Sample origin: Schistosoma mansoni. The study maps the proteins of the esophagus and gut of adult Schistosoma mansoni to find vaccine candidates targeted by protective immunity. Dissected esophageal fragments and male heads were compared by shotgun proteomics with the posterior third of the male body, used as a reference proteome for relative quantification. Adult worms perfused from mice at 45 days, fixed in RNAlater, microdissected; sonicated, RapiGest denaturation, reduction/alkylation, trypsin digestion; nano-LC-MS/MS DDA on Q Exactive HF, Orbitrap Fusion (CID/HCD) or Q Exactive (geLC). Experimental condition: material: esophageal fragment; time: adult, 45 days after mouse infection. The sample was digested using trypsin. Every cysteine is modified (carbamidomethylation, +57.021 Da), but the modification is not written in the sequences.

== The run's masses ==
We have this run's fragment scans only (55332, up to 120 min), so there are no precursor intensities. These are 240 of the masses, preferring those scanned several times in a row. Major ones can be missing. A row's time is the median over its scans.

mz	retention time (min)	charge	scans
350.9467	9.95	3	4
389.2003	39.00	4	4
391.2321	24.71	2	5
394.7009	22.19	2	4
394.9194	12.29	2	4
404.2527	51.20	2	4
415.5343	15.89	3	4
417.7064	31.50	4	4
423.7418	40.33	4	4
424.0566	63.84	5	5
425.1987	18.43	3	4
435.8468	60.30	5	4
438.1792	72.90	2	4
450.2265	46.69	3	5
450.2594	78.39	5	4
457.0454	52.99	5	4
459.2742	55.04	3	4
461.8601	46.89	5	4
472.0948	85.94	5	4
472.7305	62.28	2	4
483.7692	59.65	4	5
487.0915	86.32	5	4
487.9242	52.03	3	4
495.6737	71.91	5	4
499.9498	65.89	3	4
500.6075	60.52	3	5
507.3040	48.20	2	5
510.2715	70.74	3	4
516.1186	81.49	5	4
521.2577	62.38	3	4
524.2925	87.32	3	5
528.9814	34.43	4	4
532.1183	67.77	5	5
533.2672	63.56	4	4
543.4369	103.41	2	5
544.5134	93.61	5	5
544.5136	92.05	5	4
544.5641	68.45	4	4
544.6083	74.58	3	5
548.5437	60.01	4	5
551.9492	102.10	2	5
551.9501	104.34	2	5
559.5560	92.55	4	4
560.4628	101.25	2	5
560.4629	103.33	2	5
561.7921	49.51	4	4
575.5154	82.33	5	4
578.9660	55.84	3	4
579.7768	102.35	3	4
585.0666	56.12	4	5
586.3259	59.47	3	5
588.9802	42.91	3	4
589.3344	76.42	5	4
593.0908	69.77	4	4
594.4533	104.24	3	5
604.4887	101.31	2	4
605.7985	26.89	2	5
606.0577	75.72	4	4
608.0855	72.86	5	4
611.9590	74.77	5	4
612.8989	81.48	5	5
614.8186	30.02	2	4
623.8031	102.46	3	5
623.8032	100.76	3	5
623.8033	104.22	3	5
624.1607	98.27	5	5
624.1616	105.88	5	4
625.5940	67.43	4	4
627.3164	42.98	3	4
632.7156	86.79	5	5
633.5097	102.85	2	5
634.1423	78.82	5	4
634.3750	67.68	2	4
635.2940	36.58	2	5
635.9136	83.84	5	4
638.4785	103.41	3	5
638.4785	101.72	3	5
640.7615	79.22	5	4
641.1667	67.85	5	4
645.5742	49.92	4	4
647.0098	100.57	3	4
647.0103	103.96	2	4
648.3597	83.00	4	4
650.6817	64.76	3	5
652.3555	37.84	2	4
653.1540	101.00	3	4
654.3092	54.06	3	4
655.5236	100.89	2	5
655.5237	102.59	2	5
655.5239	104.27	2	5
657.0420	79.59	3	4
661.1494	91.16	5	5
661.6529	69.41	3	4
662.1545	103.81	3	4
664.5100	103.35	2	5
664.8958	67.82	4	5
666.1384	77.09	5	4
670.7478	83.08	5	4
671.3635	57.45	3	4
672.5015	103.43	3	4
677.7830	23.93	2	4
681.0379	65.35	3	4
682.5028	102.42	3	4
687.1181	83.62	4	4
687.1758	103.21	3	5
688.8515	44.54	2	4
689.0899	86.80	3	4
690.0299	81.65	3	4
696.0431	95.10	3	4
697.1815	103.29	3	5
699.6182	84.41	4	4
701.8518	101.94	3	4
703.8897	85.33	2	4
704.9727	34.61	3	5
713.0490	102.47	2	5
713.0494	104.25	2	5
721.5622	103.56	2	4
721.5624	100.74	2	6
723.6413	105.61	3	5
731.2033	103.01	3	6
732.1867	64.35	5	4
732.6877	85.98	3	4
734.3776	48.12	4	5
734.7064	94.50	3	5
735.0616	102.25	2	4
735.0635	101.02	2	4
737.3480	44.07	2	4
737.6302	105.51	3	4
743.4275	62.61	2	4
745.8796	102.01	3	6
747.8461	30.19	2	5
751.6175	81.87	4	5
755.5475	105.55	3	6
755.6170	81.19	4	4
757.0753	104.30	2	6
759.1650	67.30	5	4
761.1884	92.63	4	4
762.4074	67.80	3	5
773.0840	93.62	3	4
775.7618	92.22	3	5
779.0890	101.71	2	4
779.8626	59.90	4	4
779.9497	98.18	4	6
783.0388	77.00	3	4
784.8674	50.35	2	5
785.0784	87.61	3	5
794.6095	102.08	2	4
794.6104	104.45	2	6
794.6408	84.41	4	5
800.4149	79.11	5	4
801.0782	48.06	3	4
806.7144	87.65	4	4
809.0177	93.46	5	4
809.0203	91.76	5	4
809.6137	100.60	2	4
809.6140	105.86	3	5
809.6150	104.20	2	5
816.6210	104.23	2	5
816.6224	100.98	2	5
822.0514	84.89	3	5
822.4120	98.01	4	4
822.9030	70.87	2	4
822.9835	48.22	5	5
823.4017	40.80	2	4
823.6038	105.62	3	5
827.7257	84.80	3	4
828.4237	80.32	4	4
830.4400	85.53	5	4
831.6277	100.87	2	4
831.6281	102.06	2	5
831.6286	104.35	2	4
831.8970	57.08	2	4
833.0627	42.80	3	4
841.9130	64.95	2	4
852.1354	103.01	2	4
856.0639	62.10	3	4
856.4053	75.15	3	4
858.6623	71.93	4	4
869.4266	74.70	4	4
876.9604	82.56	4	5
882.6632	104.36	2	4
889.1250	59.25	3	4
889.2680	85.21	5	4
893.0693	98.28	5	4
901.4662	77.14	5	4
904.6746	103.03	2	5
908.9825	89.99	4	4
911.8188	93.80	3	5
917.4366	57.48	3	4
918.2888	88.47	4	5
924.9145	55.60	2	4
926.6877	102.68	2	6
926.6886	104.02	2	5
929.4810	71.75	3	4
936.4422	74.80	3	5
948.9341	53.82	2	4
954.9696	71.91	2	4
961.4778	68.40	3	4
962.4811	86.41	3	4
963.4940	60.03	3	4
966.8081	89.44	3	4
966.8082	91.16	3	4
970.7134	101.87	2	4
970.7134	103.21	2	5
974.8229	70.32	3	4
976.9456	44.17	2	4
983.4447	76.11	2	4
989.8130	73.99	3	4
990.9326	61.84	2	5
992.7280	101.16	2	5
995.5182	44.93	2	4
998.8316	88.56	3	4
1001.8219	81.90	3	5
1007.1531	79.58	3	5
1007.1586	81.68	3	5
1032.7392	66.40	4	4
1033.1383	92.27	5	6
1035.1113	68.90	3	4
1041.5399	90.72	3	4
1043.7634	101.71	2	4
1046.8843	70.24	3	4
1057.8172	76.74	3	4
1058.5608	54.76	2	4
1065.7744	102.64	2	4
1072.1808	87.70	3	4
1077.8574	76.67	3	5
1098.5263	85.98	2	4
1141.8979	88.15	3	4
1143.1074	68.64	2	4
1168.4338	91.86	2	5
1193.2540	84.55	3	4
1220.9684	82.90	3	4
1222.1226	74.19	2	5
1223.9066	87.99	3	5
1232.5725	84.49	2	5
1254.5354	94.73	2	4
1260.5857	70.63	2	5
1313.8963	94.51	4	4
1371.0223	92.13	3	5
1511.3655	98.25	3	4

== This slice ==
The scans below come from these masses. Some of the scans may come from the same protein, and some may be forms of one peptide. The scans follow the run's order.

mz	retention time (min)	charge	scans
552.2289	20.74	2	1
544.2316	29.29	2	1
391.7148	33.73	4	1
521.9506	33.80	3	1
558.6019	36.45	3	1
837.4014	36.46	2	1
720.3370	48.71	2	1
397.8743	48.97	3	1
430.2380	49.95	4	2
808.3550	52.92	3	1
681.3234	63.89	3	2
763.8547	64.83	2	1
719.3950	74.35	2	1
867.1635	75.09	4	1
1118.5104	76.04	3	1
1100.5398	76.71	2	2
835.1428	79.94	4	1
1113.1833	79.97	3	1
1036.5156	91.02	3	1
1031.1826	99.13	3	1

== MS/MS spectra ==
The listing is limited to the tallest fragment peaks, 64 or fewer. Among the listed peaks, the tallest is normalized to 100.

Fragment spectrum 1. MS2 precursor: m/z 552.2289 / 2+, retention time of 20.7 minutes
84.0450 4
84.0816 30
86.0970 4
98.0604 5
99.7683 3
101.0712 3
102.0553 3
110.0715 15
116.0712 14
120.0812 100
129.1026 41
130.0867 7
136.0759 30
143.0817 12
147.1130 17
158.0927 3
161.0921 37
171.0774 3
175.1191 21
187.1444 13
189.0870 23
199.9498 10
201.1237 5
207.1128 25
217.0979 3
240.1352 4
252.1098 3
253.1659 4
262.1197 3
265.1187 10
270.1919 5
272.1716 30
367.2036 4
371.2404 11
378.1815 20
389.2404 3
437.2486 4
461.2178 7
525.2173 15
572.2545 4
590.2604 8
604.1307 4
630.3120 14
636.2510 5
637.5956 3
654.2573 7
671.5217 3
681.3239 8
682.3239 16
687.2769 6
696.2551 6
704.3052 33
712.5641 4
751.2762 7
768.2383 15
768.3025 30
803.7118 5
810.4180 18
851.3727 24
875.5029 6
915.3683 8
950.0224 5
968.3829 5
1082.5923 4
Assignment: TSFNEM(ox)CAK
How sure: high, 99%
Protein: 60S ribosomal protein L10, putative (G4M0K4)
Assigned peaks: imm(E-H2O) = 84.0450, imm(K-NH3) = 84.0816, imm(E) = 102.0553, imm(F) = 120.0812, y1-H2O = 129.1026, y1-NH3 = 130.0867, y1 = 147.1130, a2 = 161.0921, b2-H2O = 171.0774, b2 = 189.0870, y2-NH3 = 201.1237, y3 = 378.1815, y4-CH4SO = 461.2178, y4 = 525.2173, y5-CH4SO = 590.2604, y5-H2O = 636.2510, y5 = 654.2573, y6-CH4SO = 704.3052, y6-NH3 = 751.2762, y6 = 768.3025, y7-CH4SO = 851.3727, y7 = 915.3683

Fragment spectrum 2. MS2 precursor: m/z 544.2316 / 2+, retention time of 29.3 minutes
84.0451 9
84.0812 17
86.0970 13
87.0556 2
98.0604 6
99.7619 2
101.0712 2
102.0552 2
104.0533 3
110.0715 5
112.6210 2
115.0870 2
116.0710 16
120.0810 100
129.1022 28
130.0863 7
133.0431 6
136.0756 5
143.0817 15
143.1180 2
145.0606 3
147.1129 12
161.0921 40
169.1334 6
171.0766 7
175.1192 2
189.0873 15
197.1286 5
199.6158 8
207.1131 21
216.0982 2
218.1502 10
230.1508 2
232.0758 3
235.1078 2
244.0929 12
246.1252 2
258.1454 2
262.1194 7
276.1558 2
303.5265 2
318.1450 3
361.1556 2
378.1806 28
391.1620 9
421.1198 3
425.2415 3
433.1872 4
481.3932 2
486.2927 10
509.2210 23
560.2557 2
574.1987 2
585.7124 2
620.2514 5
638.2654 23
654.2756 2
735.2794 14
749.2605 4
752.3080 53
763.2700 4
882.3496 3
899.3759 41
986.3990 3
Compared with scan 1, this peptide measures about 15.99 Da lighter. Recurring here: scan 1's b2, y1 and y3. Moved by the same mass: scan 1's y4 to 509.2210, y5 to 638.2654, y6 to 752.3080, y7 to 899.3759.
Assignment: TSFNEMCAK
How sure: high, 99%
Protein: 60S ribosomal protein L10, putative (G4M0K4)
Assigned peaks: imm(E-H2O) = 84.0451, imm(K-NH3) = 84.0812, imm(N) = 87.0556, imm(E) = 102.0552, imm(M) = 104.0533, imm(F) = 120.0810, y1-H2O = 129.1022, y1-NH3 = 130.0863, imm(C(cam)) = 133.0431, y1 = 147.1129, a2 = 161.0921, b2-H2O = 171.0766, b2 = 189.0873, SF-CO internal = 207.1131, NE-CO internal = 216.0982, y2 = 218.1502, CA internal = 232.0758, SF internal = 235.1078, NE internal = 244.0929, FN internal = 262.1194, b3-H2O = 318.1450, y3-NH3 = 361.1556, y3 = 378.1806, FNE internal = 391.1620, EMC internal = 421.1198, y4 = 509.2210, y5-H2O = 620.2514, y5 = 638.2654, y6-NH3 = 735.2794, y6 = 752.3080, y7-NH3 = 882.3496, y7 = 899.3759, y8 = 986.3990

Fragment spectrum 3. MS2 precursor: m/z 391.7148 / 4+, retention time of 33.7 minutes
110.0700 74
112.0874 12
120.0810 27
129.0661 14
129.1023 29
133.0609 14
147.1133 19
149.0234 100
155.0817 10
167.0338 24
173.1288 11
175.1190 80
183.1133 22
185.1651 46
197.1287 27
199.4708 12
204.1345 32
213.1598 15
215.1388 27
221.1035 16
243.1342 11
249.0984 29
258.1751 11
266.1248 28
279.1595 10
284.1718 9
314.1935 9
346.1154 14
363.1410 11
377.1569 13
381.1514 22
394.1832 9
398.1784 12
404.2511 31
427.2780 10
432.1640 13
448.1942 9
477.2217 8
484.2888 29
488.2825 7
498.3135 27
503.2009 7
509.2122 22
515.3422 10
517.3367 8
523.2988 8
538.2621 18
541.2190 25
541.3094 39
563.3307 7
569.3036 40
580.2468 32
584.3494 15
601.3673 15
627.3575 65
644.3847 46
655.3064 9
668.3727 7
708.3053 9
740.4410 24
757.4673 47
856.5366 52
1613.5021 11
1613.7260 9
Assignment: DQHQAQVIEALRR
How sure: high, 99%
Protein: 60S ribosomal protein L10, putative (G4M0K4)
Assigned peaks: imm(H) = 110.0700, imm(R-NH3) = 112.0874, y1 = 175.1190, y4^2 = 258.1751, y2-NH3 = 314.1935, b3-H2O = 363.1410, b3 = 381.1514, QHQ internal = 394.1832, y3-NH3 = 427.2780, y8-NH3^2 = 484.2888, y4-NH3 = 498.3135, b4 = 509.2122, y4 = 515.3422, b5 = 580.2468, y5-NH3 = 627.3575, y5 = 644.3847, b6 = 708.3053, y6-NH3 = 740.4410, y6 = 757.4673, y7 = 856.5366

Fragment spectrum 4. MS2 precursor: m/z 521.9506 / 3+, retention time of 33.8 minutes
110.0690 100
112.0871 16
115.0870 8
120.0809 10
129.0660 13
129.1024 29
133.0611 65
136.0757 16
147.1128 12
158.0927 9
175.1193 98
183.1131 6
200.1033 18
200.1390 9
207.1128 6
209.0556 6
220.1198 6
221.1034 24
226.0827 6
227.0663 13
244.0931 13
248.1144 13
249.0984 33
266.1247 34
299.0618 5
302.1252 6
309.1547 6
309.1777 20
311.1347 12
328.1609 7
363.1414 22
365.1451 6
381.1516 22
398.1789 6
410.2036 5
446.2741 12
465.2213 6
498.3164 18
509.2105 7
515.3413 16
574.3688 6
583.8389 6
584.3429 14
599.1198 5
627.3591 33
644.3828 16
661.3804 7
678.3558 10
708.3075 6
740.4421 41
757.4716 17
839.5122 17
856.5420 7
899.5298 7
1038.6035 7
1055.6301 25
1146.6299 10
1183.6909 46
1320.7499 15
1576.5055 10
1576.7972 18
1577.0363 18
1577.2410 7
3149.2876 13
Same neutral mass as scan 3, at another charge and at about the same time. Shared peaks include that scan's b3, b4, b6, y1, y4, y5, y6 and y7.
Assignment: DQHQAQVIEALRR
How sure: high, 99%
Protein: 60S ribosomal protein L10, putative (G4M0K4)
Assigned peaks: imm(H) = 110.0690, imm(R-NH3) = 112.0871, y1-NH3 = 158.0927, y1 = 175.1193, QA internal = 200.1033, b2-H2O = 226.0827, b2-NH3 = 227.0663, b2 = 244.0931, QH internal = 266.1247, QAQ internal = 328.1609, b3-H2O = 363.1414, b3 = 381.1516, QHQA internal = 465.2213, y4-NH3 = 498.3164, b4 = 509.2105, y4 = 515.3413, y10-NH3^2 = 583.8389, y5-NH3 = 627.3591, y5 = 644.3828, b6 = 708.3075, y6-NH3 = 740.4421, y6 = 757.4716, y7-NH3 = 839.5122, y7 = 856.5420, y9-NH3 = 1038.6035, y9 = 1055.6301, y10 = 1183.6909, y11 = 1320.7499

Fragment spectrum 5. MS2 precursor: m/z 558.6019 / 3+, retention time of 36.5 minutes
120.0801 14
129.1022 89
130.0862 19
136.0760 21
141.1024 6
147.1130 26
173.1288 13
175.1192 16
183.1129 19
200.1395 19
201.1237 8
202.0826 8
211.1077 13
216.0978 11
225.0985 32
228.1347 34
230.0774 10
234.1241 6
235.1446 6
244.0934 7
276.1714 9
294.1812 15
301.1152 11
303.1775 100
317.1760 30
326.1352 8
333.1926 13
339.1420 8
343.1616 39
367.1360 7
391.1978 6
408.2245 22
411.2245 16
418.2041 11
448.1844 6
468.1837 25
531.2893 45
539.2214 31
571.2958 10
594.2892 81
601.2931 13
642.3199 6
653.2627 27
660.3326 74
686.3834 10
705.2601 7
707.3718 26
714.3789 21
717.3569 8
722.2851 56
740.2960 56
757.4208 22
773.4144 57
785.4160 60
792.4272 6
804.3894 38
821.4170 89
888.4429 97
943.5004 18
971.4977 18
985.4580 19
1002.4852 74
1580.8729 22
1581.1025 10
Assignment: SHNEANSINLGENFK
How sure: high, 99%
Protein: Adenylate cyclase type 9 (A0A3Q0KJS6)
Assigned peaks: imm(F) = 120.0801, y1-H2O = 129.1022, y1-NH3 = 130.0862, y1 = 147.1130, b2 = 225.0985, y2-H2O = 276.1714, y2 = 294.1812, GEN internal = 301.1152, b3 = 339.1420, y3-NH3 = 391.1978, y3 = 408.2245, GENF internal = 448.1844, b4 = 468.1837, b5 = 539.2214, y5 = 594.2892, b6 = 653.2627, y6 = 707.3718, b7-H2O = 722.2851, b7 = 740.2960, y7-NH3 = 804.3894, y7 = 821.4170
Another precursor seems to contribute: INDLELDQR, 2+, precursor 558.29. Ions: y1 = 175.1192, b2 = 228.1347, y2 = 303.1775, b3 = 343.1616, y3 = 418.2041, y4 = 531.2893, y5 = 660.3326, y6 = 773.4144, y7 = 888.4429, y8 = 1002.4852

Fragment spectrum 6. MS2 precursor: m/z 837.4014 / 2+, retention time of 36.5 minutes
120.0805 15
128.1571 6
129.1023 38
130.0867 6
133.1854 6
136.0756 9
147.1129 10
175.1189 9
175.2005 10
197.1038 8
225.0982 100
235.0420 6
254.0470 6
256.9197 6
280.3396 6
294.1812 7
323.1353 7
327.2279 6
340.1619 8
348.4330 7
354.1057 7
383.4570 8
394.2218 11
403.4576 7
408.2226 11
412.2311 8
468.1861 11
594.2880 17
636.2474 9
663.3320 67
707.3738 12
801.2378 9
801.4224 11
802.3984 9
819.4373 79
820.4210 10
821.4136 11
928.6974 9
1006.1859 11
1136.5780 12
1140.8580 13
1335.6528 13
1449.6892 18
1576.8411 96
Same neutral mass as scan 5, in a different charge state and at about the same time. Recurring here: that scan's b2, b4, y1, y2, y3, y5, y6 and y7.
Assignment: SHNEANSINLGENFK
How sure: high, 99%
Protein: Adenylate cyclase type 9 (A0A3Q0KJS6)
Assigned peaks: imm(F) = 120.0805, y1-H2O = 129.1023, y1-NH3 = 130.0867, y1 = 147.1129, a2 = 197.1038, b2 = 225.0982, y2 = 294.1812, y3 = 408.2226, b4 = 468.1861, y5 = 594.2880, y6 = 707.3738, y7 = 821.4136, y12 = 1335.6528, y13 = 1449.6892

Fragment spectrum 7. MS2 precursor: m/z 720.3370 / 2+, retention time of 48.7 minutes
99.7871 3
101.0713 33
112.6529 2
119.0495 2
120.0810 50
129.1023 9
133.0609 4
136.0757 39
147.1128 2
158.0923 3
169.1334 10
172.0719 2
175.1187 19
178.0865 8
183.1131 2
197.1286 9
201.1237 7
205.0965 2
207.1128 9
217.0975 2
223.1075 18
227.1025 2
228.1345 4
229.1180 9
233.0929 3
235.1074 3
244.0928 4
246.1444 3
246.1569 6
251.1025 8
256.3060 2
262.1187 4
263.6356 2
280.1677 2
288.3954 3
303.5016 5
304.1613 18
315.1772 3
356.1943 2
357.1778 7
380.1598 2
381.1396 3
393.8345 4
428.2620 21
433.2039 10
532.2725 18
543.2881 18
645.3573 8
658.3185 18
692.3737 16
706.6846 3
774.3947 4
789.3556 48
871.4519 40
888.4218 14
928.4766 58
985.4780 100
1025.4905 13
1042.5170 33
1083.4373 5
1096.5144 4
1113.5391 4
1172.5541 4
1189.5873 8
Assignment: YSFNGPEIVEER
How sure: fairly high, 90%
Protein: Adenylate cyclase type 9 (A0A3Q0KJS6)
Assigned peaks: imm(F) = 120.0810, imm(Y) = 136.0757, y1-NH3 = 158.0923, NG internal = 172.0719, y1 = 175.1187, VE-CO internal = 201.1237, SF-CO internal = 207.1128, SF-H2O internal = 217.0975, a2 = 223.1075, PE internal = 227.1025, VE internal = 229.1180, b2-H2O = 233.0929, SF internal = 235.1074, b2 = 251.1025, FN internal = 262.1187, y2 = 304.1613, b3-H2O = 380.1598, y3 = 433.2039, y4 = 532.2725, y5 = 645.3573, y6 = 774.3947, y7 = 871.4519, y8 = 928.4766, y9-NH3 = 1025.4905, y9 = 1042.5170, y10-NH3 = 1172.5541, y10 = 1189.5873

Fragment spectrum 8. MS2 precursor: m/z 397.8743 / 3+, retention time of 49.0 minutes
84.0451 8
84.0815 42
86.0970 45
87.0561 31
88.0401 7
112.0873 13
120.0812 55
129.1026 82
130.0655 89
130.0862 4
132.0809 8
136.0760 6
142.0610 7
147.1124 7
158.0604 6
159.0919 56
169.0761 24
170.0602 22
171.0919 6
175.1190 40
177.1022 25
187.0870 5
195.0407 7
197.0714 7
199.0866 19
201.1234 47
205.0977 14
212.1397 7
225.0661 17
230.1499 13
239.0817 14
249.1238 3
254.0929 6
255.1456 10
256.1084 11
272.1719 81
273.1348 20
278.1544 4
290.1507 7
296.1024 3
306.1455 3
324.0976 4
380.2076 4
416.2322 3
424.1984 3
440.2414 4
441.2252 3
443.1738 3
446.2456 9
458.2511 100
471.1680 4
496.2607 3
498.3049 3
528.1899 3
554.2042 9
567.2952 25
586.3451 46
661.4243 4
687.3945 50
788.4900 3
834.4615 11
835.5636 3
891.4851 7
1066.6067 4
Assignment: NWGFTKWPR
How sure: high, 99%
Protein: 60S ribosomal protein L10, putative (G4M0K4)
Assigned peaks: imm(K-NH3) = 84.0815, a1 = 87.0561, imm(R-NH3) = 112.0873, imm(F) = 120.0812, imm(W) = 159.0919, y1 = 175.1190, GF-CO internal = 177.1022, GF internal = 205.0977, TK-H2O internal = 212.1397, TK internal = 230.1499, FT internal = 249.1238, y2-NH3 = 255.1456, y2 = 272.1719, a2 = 273.1348, GFT internal = 306.1455, TKW internal = 416.2322, y3-H2O = 440.2414, y3-NH3 = 441.2252, y7^2 = 446.2456, y3 = 458.2511, y4 = 586.3451, y5 = 687.3945, y6 = 834.4615, y7 = 891.4851

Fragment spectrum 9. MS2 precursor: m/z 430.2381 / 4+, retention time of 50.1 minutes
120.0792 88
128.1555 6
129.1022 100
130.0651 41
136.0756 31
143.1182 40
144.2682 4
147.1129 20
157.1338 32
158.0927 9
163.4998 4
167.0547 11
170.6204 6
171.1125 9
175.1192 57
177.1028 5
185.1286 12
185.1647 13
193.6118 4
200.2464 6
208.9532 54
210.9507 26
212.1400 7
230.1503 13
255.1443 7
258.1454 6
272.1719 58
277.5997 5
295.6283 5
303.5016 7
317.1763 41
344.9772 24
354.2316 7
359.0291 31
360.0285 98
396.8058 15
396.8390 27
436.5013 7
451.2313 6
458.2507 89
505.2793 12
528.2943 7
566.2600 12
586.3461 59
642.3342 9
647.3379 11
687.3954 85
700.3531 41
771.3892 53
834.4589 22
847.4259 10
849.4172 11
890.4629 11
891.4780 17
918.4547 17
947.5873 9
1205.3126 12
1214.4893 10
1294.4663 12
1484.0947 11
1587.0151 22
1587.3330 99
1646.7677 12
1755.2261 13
Against scan 8, this peptide measures about 526.32 Da heavier. The peaks in common include that scan's y1, y2, y3, y4, y5, y6 and y7.
Assignment: IAVSRNWGFTKWPR
How sure: high, 99%
Protein: 60S ribosomal protein L10, putative (G4M0K4)
Assigned peaks: imm(F) = 120.0792, a2 = 157.1338, y1-NH3 = 158.0927, y1 = 175.1192, b2 = 185.1286, y2-NH3 = 255.1443, AVS internal = 258.1454, y2 = 272.1719, y3 = 458.2507, y4 = 586.3461, y5 = 687.3954, y6 = 834.4589, y7 = 891.4780

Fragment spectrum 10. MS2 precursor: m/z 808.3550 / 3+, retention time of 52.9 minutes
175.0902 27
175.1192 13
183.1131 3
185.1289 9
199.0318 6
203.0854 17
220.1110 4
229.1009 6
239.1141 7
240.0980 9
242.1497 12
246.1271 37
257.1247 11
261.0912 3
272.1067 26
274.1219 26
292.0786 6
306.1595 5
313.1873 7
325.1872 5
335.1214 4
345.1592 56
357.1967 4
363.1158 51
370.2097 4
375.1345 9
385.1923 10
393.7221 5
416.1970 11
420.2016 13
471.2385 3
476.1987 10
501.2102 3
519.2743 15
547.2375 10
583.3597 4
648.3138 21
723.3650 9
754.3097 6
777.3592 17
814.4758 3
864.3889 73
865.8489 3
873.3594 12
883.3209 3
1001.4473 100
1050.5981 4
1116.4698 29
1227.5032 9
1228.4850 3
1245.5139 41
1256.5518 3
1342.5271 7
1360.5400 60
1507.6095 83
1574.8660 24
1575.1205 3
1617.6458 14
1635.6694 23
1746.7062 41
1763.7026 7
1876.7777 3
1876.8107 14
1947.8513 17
Assignment: AMCLAIQQFDEDHSEEVNMR
How sure: high, 99%
Protein: Adenylate cyclase type 9 (A0A3Q0KJS6)
Assigned peaks: a2 = 175.0902, y1 = 175.1192, LA internal = 185.1289, b2 = 203.0854, IQ internal = 242.1497, CL-CO internal = 246.1271, QQ internal = 257.1247, CL internal = 274.1219, MC internal = 292.0786, y2 = 306.1595, AIQ internal = 313.1873, a3 = 335.1214, CLA internal = 345.1592, b3 = 363.1158, IQQ internal = 370.2097, y3 = 420.2016, b4 = 476.1987, y4 = 519.2743, b5 = 547.2375, y5 = 648.3138, y12^2 = 754.3097, y6 = 777.3592, y7 = 864.3889, y14-H2O^2 = 873.3594, y8 = 1001.4473, y9 = 1116.4698, y10-H2O = 1227.5032, y10-NH3 = 1228.4850, y10 = 1245.5139, y11-H2O = 1342.5271, y11 = 1360.5400, y12 = 1507.6095, y13-H2O = 1617.6458, y13 = 1635.6694, y14-NH3 = 1746.7062, y15 = 1876.8107, y16 = 1947.8513

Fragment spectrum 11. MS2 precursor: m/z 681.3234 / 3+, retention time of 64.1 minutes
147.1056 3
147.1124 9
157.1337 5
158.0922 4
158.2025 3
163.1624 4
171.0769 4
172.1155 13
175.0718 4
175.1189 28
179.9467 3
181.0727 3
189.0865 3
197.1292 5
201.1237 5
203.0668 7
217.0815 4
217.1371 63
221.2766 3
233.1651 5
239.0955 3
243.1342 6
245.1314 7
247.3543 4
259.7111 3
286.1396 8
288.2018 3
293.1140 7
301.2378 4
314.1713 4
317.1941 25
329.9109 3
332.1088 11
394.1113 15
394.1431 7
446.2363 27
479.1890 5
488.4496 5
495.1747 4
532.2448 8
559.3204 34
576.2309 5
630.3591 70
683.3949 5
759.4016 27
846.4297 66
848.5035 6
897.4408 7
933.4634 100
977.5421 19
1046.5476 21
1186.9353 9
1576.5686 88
Assignment: MISDEYEQLSSEALEAAR
How sure: fairly high, 90%
Protein: 60S ribosomal protein L10, putative (G4M0K4)
Assigned peaks: y1-NH3 = 158.0922, SS internal = 175.0718, y1 = 175.1189, SE-CO internal = 189.0865, IS internal = 201.1237, SD internal = 203.0668, SE internal = 217.0815, a2 = 217.1371, LE internal = 243.1342, b2 = 245.1314, EY internal = 293.1140, EAL internal = 314.1713, y3 = 317.1941, SDE internal = 332.1088, y4 = 446.2363, SDEY internal = 495.1747, y5 = 559.3204, b5 = 576.2309, y6 = 630.3591, y7 = 759.4016, y8 = 846.4297, y9 = 933.4634, y10 = 1046.5476

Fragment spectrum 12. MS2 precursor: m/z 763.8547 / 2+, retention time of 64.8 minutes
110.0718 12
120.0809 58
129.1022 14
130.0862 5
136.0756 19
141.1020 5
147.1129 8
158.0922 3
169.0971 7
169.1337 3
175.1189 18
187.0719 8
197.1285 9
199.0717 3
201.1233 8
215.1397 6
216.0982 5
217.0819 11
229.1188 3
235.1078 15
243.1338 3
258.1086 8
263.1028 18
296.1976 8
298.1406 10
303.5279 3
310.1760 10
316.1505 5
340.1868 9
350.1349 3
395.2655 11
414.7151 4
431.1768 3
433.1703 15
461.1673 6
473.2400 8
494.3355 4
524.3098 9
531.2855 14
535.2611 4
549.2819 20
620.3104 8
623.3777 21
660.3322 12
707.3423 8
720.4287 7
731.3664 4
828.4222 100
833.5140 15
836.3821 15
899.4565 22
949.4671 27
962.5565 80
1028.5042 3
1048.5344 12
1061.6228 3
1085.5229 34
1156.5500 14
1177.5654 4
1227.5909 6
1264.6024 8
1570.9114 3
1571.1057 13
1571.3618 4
Assignment: FDSEVLESFYYK
How sure: high, 99%
Protein: Adenylate cyclase type 9 (A0A3Q0KJS6)
Assigned peaks: imm(F) = 120.0809, y1-H2O = 129.1022, y1-NH3 = 130.0862, imm(Y) = 136.0756, y1 = 147.1129, a2 = 235.1078, b2 = 263.1028, SEV-H2O internal = 298.1406, y2 = 310.1760, SEV internal = 316.1505, b3 = 350.1349, DSEV internal = 431.1768, b4-H2O = 461.1673, y3 = 473.2400, y4 = 620.3104, y5 = 707.3423, y6 = 836.3821, y7 = 949.4671, y8 = 1048.5344, y10 = 1264.6024
Another precursor seems to contribute: VPVVVEPIEVAAGEAPAELNER, 3+, precursor 763.41. Ions: y1 = 175.1189, b2 = 197.1285, b3 = 296.1976, b4 = 395.2655, b5 = 494.3355, y4 = 531.2855, b6 = 623.3777, y5 = 660.3322, b7 = 720.4287, y6 = 731.3664, y7 = 828.4222, b8 = 833.5140, y8 = 899.4565, b9 = 962.5565, y9 = 1028.5042, b10 = 1061.6228, y10 = 1085.5229, y12 = 1227.5909

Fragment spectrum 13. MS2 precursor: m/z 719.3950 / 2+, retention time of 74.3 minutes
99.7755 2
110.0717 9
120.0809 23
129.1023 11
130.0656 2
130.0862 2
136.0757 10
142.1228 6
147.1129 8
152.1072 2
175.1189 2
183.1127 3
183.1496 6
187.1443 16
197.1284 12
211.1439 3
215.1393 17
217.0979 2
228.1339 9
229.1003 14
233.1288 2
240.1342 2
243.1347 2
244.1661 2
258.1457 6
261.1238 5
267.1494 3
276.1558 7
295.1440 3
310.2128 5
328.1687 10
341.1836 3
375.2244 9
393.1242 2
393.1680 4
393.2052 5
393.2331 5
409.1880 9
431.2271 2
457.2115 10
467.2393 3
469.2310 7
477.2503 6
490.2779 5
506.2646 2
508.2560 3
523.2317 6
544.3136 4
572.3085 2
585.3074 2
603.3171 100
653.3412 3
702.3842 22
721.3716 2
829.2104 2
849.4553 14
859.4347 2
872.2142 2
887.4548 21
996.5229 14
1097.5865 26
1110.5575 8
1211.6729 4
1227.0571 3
Assignment: LTLNFFVPMVEK
How sure: high, 99%
Protein: Adenylate cyclase type 9 (A0A3Q0KJS6)
Assigned peaks: imm(F) = 120.0809, y1-H2O = 129.1023, y1-NH3 = 130.0862, y1 = 147.1129, a2 = 187.1443, b2-H2O = 197.1284, b2 = 215.1393, LN internal = 228.1339, PM internal = 229.1003, y2-H2O = 258.1457, FF-CO internal = 267.1494, y2 = 276.1558, FF internal = 295.1440, b3-H2O = 310.2128, VPM internal = 328.1687, y3 = 375.2244, NFF internal = 409.1880, PMVE internal = 457.2115, y4 = 506.2646, NFFV internal = 508.2560, b5-NH3 = 572.3085, y5-H2O = 585.3074, y5 = 603.3171, y6 = 702.3842, y7 = 849.4553, y8 = 996.5229, y9 = 1110.5575
Another precursor seems to contribute: YPLITGSLVLPIPHYPAFR, 3+, precursor 718.74. Ions: y1 = 175.1189, b2 = 261.1238, y4 = 490.2779, y5 = 653.3412, y7 = 887.4548, y9 = 1097.5865

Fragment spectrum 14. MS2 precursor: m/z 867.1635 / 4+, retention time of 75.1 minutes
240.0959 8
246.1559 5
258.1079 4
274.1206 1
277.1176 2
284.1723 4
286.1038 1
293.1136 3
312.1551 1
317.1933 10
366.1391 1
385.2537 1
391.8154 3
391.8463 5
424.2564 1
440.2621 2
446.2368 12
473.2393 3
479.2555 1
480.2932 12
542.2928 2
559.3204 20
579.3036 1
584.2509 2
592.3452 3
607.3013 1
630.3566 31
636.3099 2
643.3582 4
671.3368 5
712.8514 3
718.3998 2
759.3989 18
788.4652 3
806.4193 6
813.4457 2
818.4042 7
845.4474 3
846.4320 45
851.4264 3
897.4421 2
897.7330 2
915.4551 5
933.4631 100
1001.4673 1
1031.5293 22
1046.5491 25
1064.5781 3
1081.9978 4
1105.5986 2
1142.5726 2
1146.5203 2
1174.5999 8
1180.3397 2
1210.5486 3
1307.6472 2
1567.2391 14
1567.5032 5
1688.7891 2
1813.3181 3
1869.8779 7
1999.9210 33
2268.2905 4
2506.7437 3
Against scan 11, this peptide measures about 1423.68 Da heavier. Shared peaks include scan 11's y3, y4, y5, y6, y7, y8, y9 and y10. Shifted by that mass: that scan's b5 to 1999.9210 (b17 here).
Assignment: KANVEEFPLCVHMISDEYEQLSSEALEAAR
How sure: high, 99%
Protein: 60S ribosomal protein L10, putative (G4M0K4)
Assigned peaks: EQ-H2O internal = 240.0959, y2 = 246.1559, EQ internal = 258.1079, LC internal = 274.1206, EF internal = 277.1176, EY internal = 293.1136, y3 = 317.1933, y4 = 446.2368, b5 = 542.2928, y5 = 559.3204, PLCVH internal = 607.3013, y6 = 630.3566, b6 = 671.3368, b12^2 = 712.8514, y7 = 759.3989, b7 = 818.4042, y8 = 846.4320, b8-H2O = 897.4421, b8 = 915.4551, y9 = 933.4631, y10 = 1046.5491, b18^2 = 1081.9978, b19^2 = 1146.5203, y11 = 1174.5999, b20^2 = 1210.5486, b17 = 1999.9210

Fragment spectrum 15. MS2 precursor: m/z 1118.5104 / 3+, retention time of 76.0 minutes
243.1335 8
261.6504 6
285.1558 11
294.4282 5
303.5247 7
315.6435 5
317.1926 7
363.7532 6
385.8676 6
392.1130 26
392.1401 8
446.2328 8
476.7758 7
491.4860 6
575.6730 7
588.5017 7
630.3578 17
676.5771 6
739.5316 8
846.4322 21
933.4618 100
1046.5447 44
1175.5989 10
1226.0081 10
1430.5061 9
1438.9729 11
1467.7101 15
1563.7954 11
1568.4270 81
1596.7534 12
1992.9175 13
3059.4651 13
Against scan 14, this peptide measures about 112.12 Da lighter. Shared peaks include that scan's y3, y4, y6, y8, y9 and y10.
Assignment: ANVEEFPLCVHM(ox)ISDEYEQLSSEALEAAR
How sure: fairly high, 90%
Protein: 60S ribosomal protein L10, putative (G4M0K4)
Assigned peaks: LE internal = 243.1335, b3 = 285.1558, y3 = 317.1926, y4 = 446.2328, y6 = 630.3578, y8 = 846.4322, y9 = 933.4618, y10 = 1046.5447

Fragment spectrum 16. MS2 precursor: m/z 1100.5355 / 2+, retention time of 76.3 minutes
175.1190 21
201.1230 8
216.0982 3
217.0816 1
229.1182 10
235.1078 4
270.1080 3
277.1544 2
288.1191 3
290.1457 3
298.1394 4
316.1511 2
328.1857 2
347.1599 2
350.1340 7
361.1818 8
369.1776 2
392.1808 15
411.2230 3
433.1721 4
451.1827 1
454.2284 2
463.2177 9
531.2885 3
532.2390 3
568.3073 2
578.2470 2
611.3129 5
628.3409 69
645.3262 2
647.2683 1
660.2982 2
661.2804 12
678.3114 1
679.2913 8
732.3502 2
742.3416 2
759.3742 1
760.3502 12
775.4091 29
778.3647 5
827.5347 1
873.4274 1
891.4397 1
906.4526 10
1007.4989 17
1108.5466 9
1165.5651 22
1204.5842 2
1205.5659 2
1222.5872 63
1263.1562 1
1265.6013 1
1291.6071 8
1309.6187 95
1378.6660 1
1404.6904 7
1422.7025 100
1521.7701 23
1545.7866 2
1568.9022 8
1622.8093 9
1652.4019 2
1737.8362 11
Assignment: DLYANTVLSGGTTMFPGIADR as its M+1 isotope
How sure: fairly high, 90%
Protein: Actin-2 (P53471)
Assigned peaks: y1 = 175.1190, a2 = 201.1230, NT internal = 216.0982, b2 = 229.1182, YA internal = 235.1078, LY internal = 277.1544, y2 = 290.1457, y3 = 361.1818, b3 = 392.1808, PGIAD internal = 454.2284, b4 = 463.2177, y5 = 531.2885, y6-NH3 = 611.3129, y6 = 628.3409, b6-H2O = 660.2982, b6-NH3 = 661.2804, b6 = 678.3114, b7-NH3 = 760.3502, y7 = 775.4091, b8-NH3 = 873.4274, y8 = 906.4526, y9 = 1007.4989, y10 = 1108.5466, y11 = 1165.5651, y12-H2O = 1204.5842, y12-NH3 = 1205.5659, y12 = 1222.5872, y13-H2O = 1291.6071, y13 = 1309.6187, y14-H2O = 1404.6904, y14 = 1422.7025, y15 = 1521.7701, y16 = 1622.8093

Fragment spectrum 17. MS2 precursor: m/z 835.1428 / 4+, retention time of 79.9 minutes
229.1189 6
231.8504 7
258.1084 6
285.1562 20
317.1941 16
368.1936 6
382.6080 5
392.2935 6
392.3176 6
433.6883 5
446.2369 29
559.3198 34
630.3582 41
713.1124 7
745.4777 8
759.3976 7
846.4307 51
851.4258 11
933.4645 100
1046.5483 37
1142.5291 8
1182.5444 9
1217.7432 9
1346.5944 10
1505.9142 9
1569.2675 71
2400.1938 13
Against scan 15, the neutral mass is about 15.97 Da lighter. The peaks in common include scan 15's b3, y3, y4, y6, y8, y9 and y10.
Assignment: ANVEEFPLCVHMISDEYEQLSSEALEAAR
How sure: fairly high, 90%
Protein: 60S ribosomal protein L10, putative (G4M0K4)
Assigned peaks: VE internal = 229.1189, EQ internal = 258.1084, b3 = 285.1562, y3 = 317.1941, y4 = 446.2369, y5 = 559.3198, y6 = 630.3582, y7 = 759.3976, y8 = 846.4307, y9 = 933.4645, y10 = 1046.5483, b10-NH3 = 1142.5291

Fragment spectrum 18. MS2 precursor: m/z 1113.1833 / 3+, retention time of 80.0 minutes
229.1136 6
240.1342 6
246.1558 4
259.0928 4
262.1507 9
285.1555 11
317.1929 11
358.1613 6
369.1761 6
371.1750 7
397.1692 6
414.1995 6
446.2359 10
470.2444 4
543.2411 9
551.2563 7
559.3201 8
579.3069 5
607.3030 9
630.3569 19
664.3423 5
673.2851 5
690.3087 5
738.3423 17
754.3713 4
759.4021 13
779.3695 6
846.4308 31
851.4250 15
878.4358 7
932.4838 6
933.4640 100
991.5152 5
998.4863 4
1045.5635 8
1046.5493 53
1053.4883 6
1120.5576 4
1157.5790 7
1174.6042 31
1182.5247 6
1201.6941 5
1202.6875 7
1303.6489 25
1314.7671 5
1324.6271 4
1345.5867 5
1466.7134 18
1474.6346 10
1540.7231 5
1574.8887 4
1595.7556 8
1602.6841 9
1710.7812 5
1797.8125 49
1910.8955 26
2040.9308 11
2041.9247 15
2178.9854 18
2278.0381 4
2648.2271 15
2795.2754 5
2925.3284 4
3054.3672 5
Same neutral mass as scan 17, in a different charge state and at about the same time. Shared peaks include scan 17's y3, y4, y5, y6, y7, y8, y9 and y10.
Assignment: ANVEEFPLCVHMISDEYEQLSSEALEAAR
How sure: high, 99%
Protein: 60S ribosomal protein L10, putative (G4M0K4)
Assigned peaks: y2 = 246.1558, EE internal = 259.0928, b3 = 285.1555, y3 = 317.1929, VEE internal = 358.1613, PLC internal = 371.1750, b4-NH3 = 397.1692, b4 = 414.1995, y4 = 446.2359, PLCV internal = 470.2444, b5 = 543.2411, y5 = 559.3201, PLCVH internal = 607.3030, y6 = 630.3569, b6-NH3 = 673.2851, b6 = 690.3087, PLCVHM internal = 738.3423, y7 = 759.4021, y8 = 846.4308, y9 = 933.4640, y10 = 1046.5493, y11-NH3 = 1157.5790, y11 = 1174.6042, y12 = 1303.6489, y23^2 = 1324.6271, b23-H2O^2 = 1345.5867, y13 = 1466.7134, b13 = 1540.7231, y14 = 1595.7556, y15 = 1710.7812, y16 = 1797.8125, y17 = 1910.8955, y18 = 2041.9247, y19 = 2178.9854, y23 = 2648.2271

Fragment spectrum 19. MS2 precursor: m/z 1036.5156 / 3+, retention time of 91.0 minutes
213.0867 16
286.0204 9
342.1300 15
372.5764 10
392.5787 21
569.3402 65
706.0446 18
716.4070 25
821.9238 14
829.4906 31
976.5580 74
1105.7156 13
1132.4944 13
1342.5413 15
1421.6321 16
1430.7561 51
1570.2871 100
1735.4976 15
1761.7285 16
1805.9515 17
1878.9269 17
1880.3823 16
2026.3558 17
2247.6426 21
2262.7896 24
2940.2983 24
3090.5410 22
Assignment: GSDVEM(ox)LQALQDFVQPDEIFIFPPISR
How sure: low, 60%
Protein: Adenylate cyclase type 9 (A0A3Q0KJS6), if the peptide is right
Assigned peaks: PDE internal = 342.1300, y5 = 569.3402, y6 = 716.4070, y7 = 829.4906, y8 = 976.5580, y12 = 1430.7561

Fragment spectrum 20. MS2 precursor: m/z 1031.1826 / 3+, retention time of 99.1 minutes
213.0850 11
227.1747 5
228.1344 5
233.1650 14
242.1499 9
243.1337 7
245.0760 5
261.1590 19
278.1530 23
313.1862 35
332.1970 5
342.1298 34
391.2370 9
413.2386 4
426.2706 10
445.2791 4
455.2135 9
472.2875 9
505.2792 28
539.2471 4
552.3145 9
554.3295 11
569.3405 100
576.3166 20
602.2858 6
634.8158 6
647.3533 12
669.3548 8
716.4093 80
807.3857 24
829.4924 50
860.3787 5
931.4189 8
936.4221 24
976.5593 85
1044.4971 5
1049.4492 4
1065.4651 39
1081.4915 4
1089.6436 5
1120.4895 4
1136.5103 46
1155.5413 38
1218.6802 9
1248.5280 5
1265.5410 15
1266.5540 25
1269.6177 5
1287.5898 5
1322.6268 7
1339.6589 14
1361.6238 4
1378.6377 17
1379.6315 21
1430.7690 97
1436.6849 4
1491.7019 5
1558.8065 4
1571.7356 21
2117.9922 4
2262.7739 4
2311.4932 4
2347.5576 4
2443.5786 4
Assignment: GSDVEMLQALQDFVQPDEIFIFPPISR
How sure: high, 99%
Protein: Adenylate cyclase type 9 (A0A3Q0KJS6)
Assigned peaks: PD internal = 213.0850, y4-NH3^2 = 228.1344, IF-CO internal = 233.1650, LQ internal = 242.1499, EI internal = 243.1337, DE internal = 245.0760, IF internal = 261.1590, PDE internal = 342.1298, PDEI internal = 455.2135, y4 = 472.2875, y5-NH3 = 552.3145, y5 = 569.3405, PDEIF internal = 602.2858, y6 = 716.4093, y7 = 829.4924, b8 = 860.3787, b9 = 931.4189, y8 = 976.5593, b10 = 1044.4971, y9 = 1089.6436, b11-NH3 = 1155.5413, y10 = 1218.6802, b12 = 1287.5898, y12 = 1430.7690
Another precursor seems to contribute: ALQLQDNNNSGIALFILEAEECAANLMK, 3+, precursor 1030.85. Ions: y2 = 278.1530, b3 = 313.1862, y3 = 391.2370, b4 = 426.2706, y4 = 505.2792, b5 = 554.3295, y5 = 576.3166, y6 = 647.3533, b6 = 669.3548, y7 = 807.3857, y8 = 936.4221, y9 = 1065.4651, y10 = 1136.5103, y11 = 1265.5410, b13 = 1339.6589, y12 = 1378.6377

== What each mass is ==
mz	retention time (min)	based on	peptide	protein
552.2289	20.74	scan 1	TSFNEM(ox)CAK	60S ribosomal protein L10, putative (G4M0K4)
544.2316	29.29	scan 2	TSFNEMCAK	60S ribosomal protein L10, putative (G4M0K4)
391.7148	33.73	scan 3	DQHQAQVIEALRR	60S ribosomal protein L10, putative (G4M0K4)
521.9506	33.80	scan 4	DQHQAQVIEALRR	60S ribosomal protein L10, putative (G4M0K4)
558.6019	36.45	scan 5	SHNEANSINLGENFK	Adenylate cyclase type 9 (A0A3Q0KJS6)
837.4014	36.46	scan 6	SHNEANSINLGENFK	Adenylate cyclase type 9 (A0A3Q0KJS6)
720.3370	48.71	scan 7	YSFNGPEIVEER	Adenylate cyclase type 9 (A0A3Q0KJS6)
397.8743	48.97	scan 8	NWGFTKWPR	60S ribosomal protein L10, putative (G4M0K4)
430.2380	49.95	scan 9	IAVSRNWGFTKWPR	60S ribosomal protein L10, putative (G4M0K4)
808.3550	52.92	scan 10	AMCLAIQQFDEDHSEEVNMR	Adenylate cyclase type 9 (A0A3Q0KJS6)
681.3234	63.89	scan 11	MISDEYEQLSSEALEAAR	60S ribosomal protein L10, putative (G4M0K4)
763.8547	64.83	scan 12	FDSEVLESFYYK	Adenylate cyclase type 9 (A0A3Q0KJS6)
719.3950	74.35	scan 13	LTLNFFVPMVEK	Adenylate cyclase type 9 (A0A3Q0KJS6)
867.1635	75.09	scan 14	KANVEEFPLCVHMISDEYEQLSSEALEAAR	60S ribosomal protein L10, putative (G4M0K4)
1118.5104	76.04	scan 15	ANVEEFPLCVHM(ox)ISDEYEQLSSEALEAAR	60S ribosomal protein L10, putative (G4M0K4)
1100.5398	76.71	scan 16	DLYANTVLSGGTTMFPGIADR as its M+1 isotope	Actin-2 (P53471)
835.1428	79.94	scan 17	ANVEEFPLCVHMISDEYEQLSSEALEAAR	60S ribosomal protein L10, putative (G4M0K4)
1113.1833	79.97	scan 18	ANVEEFPLCVHMISDEYEQLSSEALEAAR	60S ribosomal protein L10, putative (G4M0K4)
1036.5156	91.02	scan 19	GSDVEM(ox)LQALQDFVQPDEIFIFPPISR (uncertain)	Adenylate cyclase type 9 (A0A3Q0KJS6), if the peptide is right
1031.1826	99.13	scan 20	GSDVEMLQALQDFVQPDEIFIFPPISR	Adenylate cyclase type 9 (A0A3Q0KJS6)

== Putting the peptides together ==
- Scans 1, 2, 3, 4, 8, 9, 11, 14, 15, 17 and 18: 7 peptides of 60S ribosomal protein L10, putative (G4M0K4). These scans cover residues 40-69, 142-154 and 165-187 of its 221 residues.
- Scans 5, 6, 7, 10, 12, 13 and 20: 6 peptides of Adenylate cyclase type 9 (A0A3Q0KJS6). These scans cover residues 39-50, 312-326, 487-506, 757-795 and 1041-1052 of its 1345 residues. Scan 19 may belong here too.